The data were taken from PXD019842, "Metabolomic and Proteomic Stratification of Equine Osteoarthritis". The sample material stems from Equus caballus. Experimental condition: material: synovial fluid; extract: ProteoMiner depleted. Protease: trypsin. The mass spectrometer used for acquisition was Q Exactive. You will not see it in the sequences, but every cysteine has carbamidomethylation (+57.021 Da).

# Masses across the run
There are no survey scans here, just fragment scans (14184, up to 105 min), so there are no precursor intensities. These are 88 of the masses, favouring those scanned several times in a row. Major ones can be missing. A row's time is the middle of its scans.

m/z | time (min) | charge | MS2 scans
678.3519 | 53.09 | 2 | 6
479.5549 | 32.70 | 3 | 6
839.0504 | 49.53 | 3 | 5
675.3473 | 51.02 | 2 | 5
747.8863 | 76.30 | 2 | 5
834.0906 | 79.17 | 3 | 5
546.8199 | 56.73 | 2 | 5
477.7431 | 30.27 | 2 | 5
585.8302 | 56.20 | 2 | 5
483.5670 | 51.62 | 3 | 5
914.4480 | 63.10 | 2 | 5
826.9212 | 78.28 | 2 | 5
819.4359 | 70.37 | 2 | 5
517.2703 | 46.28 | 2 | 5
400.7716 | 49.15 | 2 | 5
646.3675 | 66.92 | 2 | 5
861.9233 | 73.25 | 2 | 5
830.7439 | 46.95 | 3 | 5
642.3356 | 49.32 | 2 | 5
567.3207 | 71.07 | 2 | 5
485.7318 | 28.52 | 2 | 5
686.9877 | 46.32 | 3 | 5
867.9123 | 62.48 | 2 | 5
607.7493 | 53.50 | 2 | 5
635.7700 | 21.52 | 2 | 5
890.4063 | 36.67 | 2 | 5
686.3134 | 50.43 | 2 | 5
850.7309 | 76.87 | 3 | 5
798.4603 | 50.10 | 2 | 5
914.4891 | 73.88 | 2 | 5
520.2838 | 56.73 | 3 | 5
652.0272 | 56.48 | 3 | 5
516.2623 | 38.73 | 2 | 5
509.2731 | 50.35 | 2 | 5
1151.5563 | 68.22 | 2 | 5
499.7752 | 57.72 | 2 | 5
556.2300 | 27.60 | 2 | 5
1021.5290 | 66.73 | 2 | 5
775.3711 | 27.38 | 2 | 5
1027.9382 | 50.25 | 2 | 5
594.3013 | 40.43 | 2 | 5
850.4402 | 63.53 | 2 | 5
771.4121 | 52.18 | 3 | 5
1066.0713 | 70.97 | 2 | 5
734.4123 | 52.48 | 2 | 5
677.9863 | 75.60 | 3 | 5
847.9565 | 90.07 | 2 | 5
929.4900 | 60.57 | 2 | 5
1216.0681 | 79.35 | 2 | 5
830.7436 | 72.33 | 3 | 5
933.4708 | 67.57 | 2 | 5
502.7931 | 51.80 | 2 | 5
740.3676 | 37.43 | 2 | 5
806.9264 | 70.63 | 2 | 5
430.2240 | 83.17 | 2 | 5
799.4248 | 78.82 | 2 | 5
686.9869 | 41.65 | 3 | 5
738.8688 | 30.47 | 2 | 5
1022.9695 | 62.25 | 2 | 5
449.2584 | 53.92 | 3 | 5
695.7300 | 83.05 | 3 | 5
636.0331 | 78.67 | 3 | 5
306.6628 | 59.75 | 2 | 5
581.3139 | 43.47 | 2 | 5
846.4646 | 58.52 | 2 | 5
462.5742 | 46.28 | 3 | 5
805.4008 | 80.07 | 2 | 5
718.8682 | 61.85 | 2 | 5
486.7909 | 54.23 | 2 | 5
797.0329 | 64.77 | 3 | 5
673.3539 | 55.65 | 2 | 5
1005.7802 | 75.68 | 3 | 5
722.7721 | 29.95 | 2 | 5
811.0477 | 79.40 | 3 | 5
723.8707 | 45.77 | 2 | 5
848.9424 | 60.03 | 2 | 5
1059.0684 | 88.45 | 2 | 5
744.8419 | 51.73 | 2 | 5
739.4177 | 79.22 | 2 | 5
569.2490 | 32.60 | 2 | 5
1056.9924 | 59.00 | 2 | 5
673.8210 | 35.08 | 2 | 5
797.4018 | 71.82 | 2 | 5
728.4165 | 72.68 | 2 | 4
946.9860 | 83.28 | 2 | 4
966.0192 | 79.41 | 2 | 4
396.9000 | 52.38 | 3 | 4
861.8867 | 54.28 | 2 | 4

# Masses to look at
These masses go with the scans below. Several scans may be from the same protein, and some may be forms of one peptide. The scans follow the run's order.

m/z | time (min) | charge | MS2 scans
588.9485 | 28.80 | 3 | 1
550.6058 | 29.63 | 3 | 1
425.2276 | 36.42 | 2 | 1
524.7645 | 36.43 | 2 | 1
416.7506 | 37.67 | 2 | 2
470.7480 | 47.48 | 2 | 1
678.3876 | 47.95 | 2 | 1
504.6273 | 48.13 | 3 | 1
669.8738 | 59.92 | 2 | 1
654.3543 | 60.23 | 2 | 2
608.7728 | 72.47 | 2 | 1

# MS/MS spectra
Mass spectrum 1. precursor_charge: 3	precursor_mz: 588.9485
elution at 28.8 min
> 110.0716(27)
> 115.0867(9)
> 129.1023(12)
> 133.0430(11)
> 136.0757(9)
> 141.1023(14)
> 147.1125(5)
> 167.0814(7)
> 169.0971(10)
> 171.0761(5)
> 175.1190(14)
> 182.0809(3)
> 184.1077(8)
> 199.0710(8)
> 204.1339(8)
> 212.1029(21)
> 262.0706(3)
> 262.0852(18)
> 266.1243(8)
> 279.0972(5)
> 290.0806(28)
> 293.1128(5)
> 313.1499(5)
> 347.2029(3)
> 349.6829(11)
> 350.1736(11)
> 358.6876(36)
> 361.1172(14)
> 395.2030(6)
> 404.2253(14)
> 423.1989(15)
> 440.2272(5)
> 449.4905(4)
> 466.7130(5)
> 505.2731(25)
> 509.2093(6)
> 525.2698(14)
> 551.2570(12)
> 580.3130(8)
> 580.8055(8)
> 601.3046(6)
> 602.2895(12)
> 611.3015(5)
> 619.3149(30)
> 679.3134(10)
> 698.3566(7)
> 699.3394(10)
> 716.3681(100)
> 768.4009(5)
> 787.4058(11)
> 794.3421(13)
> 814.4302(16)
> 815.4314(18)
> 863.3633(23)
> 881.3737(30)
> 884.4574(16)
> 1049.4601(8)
Candidate: DGLHQQDSPAPNTGTAR 99%
Fragment ions: 175.1190 y1; 347.2029 y3; 404.2253 y4; 505.2731 y5; 619.3149 y6; 716.3681 y7; 358.6876 y7^2+; 787.4058 y8; 884.4574 y9; 423.1989 b4; 212.1029 b4^2+; 551.2570 b5; 679.3134 b6; 794.3421 b7; 881.3737 b8; 1049.4601 b10; 601.3046 y6-18; 602.2895 y6-17; 698.3566 y7-18; 699.3394 y7-17; 349.6829 y7-18^2+; 350.1736 y7-17^2+; 863.3633 b8-18; 395.2030 a4; 141.1023 internal PA-28; 169.0971 internal PA; 266.1243 internal HQ; 313.1499 internal PNT; 509.2093 internal HQQD; 110.0716 H immonium

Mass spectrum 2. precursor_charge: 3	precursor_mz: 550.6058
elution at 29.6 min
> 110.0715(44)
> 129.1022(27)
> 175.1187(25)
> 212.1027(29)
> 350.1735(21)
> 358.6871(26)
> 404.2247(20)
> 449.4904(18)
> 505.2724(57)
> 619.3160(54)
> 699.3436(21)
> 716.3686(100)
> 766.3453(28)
Against scan 1, the neutral mass is about 115.03 Da lighter. Recurring here: scan 1's y1, y4, y5, y6, y7 and y7^2+. Moved by the same mass: that scan's b8 to 766.3453 (b7 here).
Candidate: GLHQQDSPAPNTGTAR 90%
Fragment ions: 175.1187 y1; 404.2247 y4; 505.2724 y5; 619.3160 y6; 716.3686 y7; 358.6871 y7^2+; 766.3453 b7; 699.3436 y7-17; 350.1735 y7-17^2+; 212.1027 internal PN; 110.0715 H immonium

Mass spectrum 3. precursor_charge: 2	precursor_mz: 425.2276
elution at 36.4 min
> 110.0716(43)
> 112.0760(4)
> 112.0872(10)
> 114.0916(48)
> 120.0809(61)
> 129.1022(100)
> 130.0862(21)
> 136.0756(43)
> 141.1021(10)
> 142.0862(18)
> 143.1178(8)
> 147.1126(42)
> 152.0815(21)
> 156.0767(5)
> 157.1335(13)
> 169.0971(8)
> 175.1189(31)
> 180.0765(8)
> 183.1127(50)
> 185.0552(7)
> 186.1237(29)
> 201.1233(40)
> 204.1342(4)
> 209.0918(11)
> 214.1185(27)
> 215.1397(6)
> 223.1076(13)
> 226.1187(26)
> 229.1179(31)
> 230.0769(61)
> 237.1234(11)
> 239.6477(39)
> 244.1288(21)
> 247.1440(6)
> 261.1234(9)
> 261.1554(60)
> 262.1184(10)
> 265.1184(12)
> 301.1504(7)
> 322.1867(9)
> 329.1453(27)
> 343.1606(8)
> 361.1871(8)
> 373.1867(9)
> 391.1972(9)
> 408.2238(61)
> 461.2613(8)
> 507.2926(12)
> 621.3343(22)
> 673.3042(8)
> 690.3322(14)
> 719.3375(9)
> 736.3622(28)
Candidate: LDNVFNK 99%
Fragment ions: 147.1126 y1; 261.1554 y2; 408.2238 y3; 507.2926 y4; 621.3343 y5; 736.3622 y6; 229.1179 b2; 343.1606 b3; 129.1022 y1-18; 130.0862 y1-17; 244.1288 y2-17; 391.1972 y3-17; 719.3375 y6-17; 201.1233 a2; 329.1453 internal DNV; 361.1871 internal NVF; 120.0809 F immonium

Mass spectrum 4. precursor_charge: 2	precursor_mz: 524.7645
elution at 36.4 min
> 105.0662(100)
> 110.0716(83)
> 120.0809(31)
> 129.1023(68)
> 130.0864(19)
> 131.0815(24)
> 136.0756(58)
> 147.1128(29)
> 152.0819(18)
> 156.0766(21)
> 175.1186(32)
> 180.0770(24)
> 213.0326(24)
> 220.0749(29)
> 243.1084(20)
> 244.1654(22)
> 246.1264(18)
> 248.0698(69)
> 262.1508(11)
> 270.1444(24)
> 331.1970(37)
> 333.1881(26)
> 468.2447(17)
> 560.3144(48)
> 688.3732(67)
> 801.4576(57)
Candidate: SCLQNLASR 99%
Fragment ions: 175.1186 y1; 262.1508 y2; 333.1881 y3; 560.3144 y5; 688.3732 y6; 801.4576 y7; 248.0698 b2; 220.0749 a2

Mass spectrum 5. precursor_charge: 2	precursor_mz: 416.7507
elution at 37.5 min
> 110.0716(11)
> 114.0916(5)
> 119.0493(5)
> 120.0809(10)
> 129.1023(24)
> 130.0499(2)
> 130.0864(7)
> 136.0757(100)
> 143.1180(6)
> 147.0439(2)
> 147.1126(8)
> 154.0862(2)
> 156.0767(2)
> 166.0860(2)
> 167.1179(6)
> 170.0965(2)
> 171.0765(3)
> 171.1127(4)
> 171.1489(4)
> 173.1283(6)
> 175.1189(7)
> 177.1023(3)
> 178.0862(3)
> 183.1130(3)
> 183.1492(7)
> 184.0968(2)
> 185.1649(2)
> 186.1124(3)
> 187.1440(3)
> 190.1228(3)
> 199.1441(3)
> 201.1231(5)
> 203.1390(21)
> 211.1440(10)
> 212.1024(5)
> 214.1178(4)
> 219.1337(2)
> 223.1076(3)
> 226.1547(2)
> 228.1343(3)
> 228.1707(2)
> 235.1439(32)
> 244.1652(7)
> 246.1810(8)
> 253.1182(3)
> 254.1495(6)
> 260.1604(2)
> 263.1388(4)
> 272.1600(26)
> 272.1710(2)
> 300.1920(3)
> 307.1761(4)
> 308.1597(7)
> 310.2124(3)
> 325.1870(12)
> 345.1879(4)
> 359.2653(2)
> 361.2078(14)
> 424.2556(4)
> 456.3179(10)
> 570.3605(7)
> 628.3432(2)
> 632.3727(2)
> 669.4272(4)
Candidate: YVNPIVK 99%
Fragment ions: 147.1126 y1; 246.1810 y2; 359.2653 y3; 456.3179 y4; 570.3605 y5; 669.4272 y6; 263.1388 b2; 129.1023 y1-18; 130.0864 y1-17; 228.1707 y2-18; 235.1439 a2; 310.2124 internal PIV; 325.1870 internal NPI; 424.2556 internal VNPI; 136.0757 Y immonium

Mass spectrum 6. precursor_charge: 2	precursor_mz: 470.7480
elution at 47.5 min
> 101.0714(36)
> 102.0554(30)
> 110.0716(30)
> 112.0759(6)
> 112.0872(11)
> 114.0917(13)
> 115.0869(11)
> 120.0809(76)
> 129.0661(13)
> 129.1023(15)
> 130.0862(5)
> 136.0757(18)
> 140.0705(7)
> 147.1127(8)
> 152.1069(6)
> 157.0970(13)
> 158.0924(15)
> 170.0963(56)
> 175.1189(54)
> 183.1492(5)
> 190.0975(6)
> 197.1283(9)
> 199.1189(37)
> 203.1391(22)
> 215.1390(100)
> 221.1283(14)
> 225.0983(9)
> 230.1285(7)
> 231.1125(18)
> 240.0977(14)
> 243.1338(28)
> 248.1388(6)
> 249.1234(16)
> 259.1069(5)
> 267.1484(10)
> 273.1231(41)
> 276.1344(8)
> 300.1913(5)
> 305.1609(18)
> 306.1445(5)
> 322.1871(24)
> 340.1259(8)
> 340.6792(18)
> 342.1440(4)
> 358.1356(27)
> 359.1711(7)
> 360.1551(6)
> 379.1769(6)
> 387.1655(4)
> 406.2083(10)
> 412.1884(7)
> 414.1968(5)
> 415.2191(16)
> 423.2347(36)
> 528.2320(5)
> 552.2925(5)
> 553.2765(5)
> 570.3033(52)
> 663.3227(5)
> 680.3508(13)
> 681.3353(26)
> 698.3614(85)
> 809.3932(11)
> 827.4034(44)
Candidate: LEQFTFR 99%
Fragment ions: 175.1189 y1; 322.1871 y2; 423.2347 y3; 570.3033 y4; 698.3614 y5; 827.4034 y6; 243.1338 b2; 158.0924 y1-17; 305.1609 y2-17; 406.2083 y3-17; 552.2925 y4-18; 553.2765 y4-17; 680.3508 y5-18; 681.3353 y5-17; 340.6792 y5-18^2+; 809.3932 y6-18; 215.1390 a2; 221.1283 internal FT-28; 231.1125 internal FT-18; 248.1388 internal QF-28; 249.1234 internal FT; 276.1344 internal QF; 101.0714 Q immonium; 102.0554 E immonium; 112.0872 R-17 immonium; 120.0809 F immonium

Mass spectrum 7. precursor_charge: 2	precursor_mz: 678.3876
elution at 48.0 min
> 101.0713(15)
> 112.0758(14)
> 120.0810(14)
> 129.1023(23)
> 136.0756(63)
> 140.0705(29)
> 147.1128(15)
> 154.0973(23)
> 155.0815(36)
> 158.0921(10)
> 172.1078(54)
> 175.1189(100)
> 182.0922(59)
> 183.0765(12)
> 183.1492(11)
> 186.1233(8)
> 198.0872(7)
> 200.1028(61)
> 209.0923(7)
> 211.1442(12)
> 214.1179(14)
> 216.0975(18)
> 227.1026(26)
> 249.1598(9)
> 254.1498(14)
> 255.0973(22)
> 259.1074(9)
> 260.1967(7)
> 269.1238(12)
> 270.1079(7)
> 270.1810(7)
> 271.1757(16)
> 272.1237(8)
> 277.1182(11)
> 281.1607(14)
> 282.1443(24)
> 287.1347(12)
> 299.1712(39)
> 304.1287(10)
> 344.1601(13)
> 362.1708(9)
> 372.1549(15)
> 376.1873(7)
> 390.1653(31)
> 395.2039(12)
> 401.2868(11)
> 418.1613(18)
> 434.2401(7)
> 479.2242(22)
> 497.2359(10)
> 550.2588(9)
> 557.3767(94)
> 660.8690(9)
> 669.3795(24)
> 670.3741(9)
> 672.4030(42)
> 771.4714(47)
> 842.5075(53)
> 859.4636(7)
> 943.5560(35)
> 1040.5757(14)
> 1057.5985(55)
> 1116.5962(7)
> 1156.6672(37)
Candidate: QAVNTAVDGVIIR 99%
Fragment ions: 175.1189 y1; 401.2868 y3; 557.3767 y5; 672.4030 y6; 771.4714 y7; 842.5075 y8; 943.5560 y9; 1057.5985 y10; 1156.6672 y11; 200.1028 b2; 299.1712 b3; 158.0921 y1-17; 1040.5757 y10-17; 182.0922 b2-18; 183.0765 b2-17; 281.1607 b3-18; 282.1443 b3-17; 395.2039 b4-18; 497.2359 b5-17; 101.0713 a1; 172.1078 a2; 271.1757 a3; 669.3795 p-18^2+; 186.1233 internal VN-28; 198.0872 internal NT-18; 214.1179 internal VN; 216.0975 internal NT; 269.1238 internal NTA-18; 270.1810 internal GVI; 272.1237 internal VDG; 287.1347 internal NTA

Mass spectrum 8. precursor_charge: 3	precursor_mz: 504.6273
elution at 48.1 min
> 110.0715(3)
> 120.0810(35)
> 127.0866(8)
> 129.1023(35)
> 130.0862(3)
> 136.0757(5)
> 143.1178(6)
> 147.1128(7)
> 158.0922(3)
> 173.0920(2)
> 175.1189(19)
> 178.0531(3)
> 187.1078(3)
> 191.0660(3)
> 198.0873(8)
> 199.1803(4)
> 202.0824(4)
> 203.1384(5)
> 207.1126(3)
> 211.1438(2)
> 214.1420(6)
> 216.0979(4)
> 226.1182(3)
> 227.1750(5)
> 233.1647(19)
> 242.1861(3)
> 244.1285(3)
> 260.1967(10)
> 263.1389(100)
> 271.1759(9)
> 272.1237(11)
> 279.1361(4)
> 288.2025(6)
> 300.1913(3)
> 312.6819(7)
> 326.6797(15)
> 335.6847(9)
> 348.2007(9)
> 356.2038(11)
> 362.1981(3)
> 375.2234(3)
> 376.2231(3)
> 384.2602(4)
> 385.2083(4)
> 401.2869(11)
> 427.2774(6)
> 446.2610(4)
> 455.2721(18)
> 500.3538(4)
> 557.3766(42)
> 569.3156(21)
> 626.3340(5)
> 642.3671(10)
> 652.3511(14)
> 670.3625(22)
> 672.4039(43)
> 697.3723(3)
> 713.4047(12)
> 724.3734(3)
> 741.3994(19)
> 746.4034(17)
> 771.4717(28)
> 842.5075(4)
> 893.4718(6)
Relative to scan 7, the neutral mass is about 156.10 Da heavier. Shared peaks include that scan's y1, y3, y5, y6, y7 and y8. Moved by the same mass: that scan's b2 to 356.2038 (b3 here), b3 to 455.2721 (b4 here).
Candidate: RQAVNTAVDGVIIR 99%
Fragment ions: 175.1189 y1; 288.2025 y2; 401.2869 y3; 500.3538 y4; 557.3766 y5; 672.4039 y6; 771.4717 y7; 842.5075 y8; 356.2038 b3; 455.2721 b4; 569.3156 b5; 670.3625 b6; 335.6847 b6^2+; 741.3994 b7; 158.0922 y1-17; 271.1759 y2-17; 384.2602 y3-17; 652.3511 b6-18; 326.6797 b6-18^2+; 724.3734 b7-17; 362.1981 b7-18^2+; 427.2774 a4; 642.3671 a6; 713.4047 a7; 173.0920 internal TA; 198.0873 internal NT-18; 199.1803 internal II-28; 216.0979 internal NT; 227.1750 internal II; 272.1237 internal VDG; 385.2083 internal DGVI

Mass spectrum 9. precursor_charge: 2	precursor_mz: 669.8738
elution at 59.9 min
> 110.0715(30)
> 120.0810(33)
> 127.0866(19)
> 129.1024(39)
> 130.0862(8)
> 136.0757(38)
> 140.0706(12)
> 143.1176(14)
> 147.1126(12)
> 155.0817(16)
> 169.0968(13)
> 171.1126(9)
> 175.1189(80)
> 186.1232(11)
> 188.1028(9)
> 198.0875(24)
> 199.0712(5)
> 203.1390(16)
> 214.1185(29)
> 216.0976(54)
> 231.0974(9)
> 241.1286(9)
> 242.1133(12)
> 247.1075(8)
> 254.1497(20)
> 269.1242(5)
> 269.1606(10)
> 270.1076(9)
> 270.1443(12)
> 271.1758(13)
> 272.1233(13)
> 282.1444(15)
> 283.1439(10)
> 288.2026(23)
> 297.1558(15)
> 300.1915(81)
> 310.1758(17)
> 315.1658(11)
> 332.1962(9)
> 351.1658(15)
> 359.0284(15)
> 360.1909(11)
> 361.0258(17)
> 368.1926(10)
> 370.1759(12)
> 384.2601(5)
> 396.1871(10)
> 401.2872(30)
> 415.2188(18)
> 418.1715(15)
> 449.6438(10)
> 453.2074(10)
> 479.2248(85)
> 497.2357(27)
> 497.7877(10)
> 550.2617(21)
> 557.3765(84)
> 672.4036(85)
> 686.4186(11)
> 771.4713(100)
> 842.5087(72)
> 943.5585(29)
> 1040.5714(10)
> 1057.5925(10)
Relative to scan 7, this peptide measures about 17.03 Da lighter. The peaks in common include that scan's y1, y3, y5, y6, y7, y8, y9 and y10. Moved by the same mass: that scan's b3 to 282.1444.
Candidate: [Gln->pyro-Glu]-QAVNTAVDGVIIR 99%
Fragment ions: 175.1189 y1; 288.2026 y2; 401.2872 y3; 557.3765 y5; 672.4036 y6; 771.4713 y7; 842.5087 y8; 943.5585 y9; 1057.5925 y10; 282.1444 b3; 396.1871 b4; 497.2357 b5; 271.1758 y2-17; 384.2601 y3-17; 1040.5714 y10-17; 479.2248 b5-18; 550.2617 b6-18; 155.0817 a2; 254.1497 a3; 368.1926 a4; 143.1176 internal AV-28; 171.1126 internal AV; 186.1232 internal VN-28; 188.1028 internal NT-28; 198.0875 internal NT-18; 214.1185 internal VN; 216.0976 internal NT; 272.1233 internal VDG; 297.1558 internal VNT-18; 315.1658 internal VNT

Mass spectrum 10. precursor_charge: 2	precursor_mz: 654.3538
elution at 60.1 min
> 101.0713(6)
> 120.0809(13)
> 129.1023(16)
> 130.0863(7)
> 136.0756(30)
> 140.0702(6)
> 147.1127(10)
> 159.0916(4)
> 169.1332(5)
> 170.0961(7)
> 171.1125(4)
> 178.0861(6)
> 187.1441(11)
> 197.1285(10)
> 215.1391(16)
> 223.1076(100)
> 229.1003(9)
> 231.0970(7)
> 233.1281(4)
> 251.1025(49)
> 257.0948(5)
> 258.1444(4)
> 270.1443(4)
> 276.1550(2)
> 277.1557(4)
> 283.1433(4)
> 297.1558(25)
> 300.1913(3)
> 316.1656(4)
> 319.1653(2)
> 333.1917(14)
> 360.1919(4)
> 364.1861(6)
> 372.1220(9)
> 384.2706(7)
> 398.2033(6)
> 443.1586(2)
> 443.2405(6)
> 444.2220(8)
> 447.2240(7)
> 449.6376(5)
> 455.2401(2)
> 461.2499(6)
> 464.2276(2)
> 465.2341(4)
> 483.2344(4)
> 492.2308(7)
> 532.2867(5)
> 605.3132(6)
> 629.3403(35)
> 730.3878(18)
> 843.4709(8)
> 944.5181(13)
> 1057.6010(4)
Candidate: SYLTLTPAQWK 99%
Fragment ions: 147.1127 y1; 333.1917 y2; 461.2499 y3; 532.2867 y4; 629.3403 y5; 730.3878 y6; 843.4709 y7; 944.5181 y8; 1057.6010 y9; 251.1025 b2; 364.1861 b3; 465.2341 b4; 129.1023 y1-18; 130.0863 y1-17; 316.1656 y2-17; 443.2405 y3-18; 444.2220 y3-17; 447.2240 b4-18; 223.1076 a2; 187.1441 internal LT-28; 197.1285 internal LT-18; 215.1391 internal LT; 270.1443 internal TPA; 277.1557 internal YL; 297.1558 internal PAQ; 398.2033 internal TPAQ; 483.2344 internal PAQW; 101.0713 Q immonium; 136.0756 Y immonium; 159.0916 W immonium

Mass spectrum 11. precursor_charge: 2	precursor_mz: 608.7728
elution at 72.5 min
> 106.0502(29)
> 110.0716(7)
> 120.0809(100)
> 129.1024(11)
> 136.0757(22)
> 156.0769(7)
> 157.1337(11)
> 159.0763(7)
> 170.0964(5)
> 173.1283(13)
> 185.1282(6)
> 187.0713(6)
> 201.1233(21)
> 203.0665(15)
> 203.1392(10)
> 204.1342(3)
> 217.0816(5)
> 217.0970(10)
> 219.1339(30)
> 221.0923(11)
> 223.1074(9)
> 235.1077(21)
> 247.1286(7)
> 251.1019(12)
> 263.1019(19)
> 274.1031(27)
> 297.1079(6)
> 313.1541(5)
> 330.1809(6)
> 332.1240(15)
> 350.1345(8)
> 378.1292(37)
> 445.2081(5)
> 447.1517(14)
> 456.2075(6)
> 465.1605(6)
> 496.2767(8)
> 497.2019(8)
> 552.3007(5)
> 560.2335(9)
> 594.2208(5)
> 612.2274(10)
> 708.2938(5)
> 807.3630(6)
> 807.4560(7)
Candidate: FDDFSLSDALS 98%
Fragment ions: 106.0502 y1; 219.1339 y2; 263.1019 b2; 378.1292 b3; 612.2274 b5; 201.1233 y2-18; 594.2208 b5-18; 235.1077 a2; 350.1345 a3; 157.1337 internal AL-28; 159.0763 internal DA-28; 185.1282 internal AL; 187.0713 internal DA; 203.0665 internal SD; 274.1031 internal SDA; 465.1605 internal DDFS; 120.0809 F immonium

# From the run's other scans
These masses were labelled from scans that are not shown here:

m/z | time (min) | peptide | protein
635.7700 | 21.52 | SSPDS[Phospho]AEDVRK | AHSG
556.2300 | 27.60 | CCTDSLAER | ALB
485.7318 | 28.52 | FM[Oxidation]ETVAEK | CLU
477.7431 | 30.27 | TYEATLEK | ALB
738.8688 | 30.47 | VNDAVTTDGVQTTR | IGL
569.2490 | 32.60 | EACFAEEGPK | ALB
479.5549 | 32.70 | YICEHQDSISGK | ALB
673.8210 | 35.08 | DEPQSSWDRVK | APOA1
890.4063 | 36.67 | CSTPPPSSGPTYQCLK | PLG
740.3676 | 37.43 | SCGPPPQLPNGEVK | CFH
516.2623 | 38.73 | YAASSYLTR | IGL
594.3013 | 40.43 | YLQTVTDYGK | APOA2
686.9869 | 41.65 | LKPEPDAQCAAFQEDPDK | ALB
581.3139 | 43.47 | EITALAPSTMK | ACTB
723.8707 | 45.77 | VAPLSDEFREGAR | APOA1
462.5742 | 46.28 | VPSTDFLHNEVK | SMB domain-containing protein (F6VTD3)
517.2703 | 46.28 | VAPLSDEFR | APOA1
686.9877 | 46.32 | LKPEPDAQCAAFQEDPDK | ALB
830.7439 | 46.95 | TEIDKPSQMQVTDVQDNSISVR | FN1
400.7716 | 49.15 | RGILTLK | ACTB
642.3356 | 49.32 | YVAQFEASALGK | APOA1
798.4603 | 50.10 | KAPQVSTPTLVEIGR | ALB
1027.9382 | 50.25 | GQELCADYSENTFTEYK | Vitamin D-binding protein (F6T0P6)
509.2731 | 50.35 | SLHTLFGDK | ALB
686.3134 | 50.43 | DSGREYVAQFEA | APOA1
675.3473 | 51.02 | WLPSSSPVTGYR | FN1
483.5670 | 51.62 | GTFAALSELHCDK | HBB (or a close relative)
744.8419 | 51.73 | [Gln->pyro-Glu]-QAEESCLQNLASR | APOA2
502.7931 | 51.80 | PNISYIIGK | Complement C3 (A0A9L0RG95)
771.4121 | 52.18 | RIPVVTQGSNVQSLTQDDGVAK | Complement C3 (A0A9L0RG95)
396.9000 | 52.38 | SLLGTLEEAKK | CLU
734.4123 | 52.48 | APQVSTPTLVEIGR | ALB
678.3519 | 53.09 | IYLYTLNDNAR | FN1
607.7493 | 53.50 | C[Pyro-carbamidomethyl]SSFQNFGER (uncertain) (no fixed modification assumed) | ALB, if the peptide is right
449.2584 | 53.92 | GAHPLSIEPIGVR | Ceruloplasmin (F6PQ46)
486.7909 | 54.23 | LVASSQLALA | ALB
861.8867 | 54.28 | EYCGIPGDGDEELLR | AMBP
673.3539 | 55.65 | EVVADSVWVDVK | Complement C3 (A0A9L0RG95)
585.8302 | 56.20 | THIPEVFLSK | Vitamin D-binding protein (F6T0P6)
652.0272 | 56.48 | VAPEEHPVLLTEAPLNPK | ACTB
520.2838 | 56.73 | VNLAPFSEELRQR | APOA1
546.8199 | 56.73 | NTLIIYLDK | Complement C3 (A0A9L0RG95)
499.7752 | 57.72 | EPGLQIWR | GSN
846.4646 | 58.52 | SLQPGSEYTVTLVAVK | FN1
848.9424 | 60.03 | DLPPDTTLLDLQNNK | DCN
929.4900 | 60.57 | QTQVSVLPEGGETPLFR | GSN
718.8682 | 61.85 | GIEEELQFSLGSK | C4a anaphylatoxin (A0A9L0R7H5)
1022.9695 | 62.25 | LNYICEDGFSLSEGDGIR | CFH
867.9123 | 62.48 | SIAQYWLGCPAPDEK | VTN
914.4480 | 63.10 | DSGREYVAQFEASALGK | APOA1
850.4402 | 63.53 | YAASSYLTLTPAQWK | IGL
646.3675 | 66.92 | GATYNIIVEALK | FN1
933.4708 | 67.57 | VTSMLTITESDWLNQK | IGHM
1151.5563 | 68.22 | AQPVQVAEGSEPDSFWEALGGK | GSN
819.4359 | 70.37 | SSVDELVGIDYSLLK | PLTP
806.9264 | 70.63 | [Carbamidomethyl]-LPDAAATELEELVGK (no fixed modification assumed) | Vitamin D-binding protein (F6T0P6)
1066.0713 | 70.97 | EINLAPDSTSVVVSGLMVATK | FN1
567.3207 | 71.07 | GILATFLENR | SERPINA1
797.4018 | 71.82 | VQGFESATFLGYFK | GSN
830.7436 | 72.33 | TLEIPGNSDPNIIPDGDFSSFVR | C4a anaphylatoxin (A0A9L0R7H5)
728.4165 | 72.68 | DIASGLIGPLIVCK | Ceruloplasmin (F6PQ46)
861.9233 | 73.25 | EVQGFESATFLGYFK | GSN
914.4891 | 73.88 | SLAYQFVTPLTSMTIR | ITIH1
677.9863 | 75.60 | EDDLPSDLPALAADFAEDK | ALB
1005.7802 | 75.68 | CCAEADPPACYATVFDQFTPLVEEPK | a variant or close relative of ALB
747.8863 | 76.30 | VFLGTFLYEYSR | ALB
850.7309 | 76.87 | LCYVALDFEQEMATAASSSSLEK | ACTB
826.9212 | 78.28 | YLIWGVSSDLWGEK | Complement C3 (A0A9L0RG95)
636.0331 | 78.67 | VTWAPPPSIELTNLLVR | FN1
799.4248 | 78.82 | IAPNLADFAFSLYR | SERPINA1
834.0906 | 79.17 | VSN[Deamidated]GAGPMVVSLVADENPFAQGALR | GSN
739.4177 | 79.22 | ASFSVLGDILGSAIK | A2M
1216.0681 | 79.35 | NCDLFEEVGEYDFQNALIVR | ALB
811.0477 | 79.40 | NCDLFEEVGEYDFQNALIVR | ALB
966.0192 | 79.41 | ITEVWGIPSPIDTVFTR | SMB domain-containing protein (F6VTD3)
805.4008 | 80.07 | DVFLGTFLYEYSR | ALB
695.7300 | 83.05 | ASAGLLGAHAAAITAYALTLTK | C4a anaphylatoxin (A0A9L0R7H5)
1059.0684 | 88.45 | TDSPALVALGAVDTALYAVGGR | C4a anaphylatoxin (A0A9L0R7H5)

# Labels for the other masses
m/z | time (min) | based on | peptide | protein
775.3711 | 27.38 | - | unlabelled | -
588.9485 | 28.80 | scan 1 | DGLHQQDSPAPNTGTAR | Complement C5 (A0A9L0RMF3)
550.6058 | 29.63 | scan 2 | GLHQQDSPAPNTGTAR | Complement C5 (A0A9L0RMF3)
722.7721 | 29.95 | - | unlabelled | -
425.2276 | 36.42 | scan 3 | LDNVFNK | BPIFA2
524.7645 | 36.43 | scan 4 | SCLQNLASR | APOA2
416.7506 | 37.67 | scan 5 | YVNPIVK | Complement C5 (A0A9L0RMF3)
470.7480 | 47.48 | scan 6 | LEQFTFR | ACAN
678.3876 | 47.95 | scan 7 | QAVNTAVDGVIIR | ITIH1
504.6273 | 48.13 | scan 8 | RQAVNTAVDGVIIR | ITIH1
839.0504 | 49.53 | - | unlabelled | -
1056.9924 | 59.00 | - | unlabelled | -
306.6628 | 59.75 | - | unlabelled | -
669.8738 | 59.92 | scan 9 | [Gln->pyro-Glu]-QAVNTAVDGVIIR | ITIH1
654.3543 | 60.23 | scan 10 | SYLTLTPAQWK | IGL
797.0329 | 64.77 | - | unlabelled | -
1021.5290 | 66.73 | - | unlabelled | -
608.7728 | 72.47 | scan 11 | FDDFSLSDALS | KNG1
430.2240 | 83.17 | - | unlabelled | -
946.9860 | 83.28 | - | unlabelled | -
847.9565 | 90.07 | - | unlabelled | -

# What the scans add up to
- Scans 1, 2 and 5: 3 peptides of Complement C5 (C5, A0A9L0RMF3). These scans cover residues 1230-1246 and 1266-1272 of its 1679 residues.
- Scans 7, 8 and 9: 2 peptides of Inter-alpha-trypsin inhibitor heavy chain H1 (ITIH1, A0A9L0S1S1). These scans cover residues 40-53 of its 908 residues.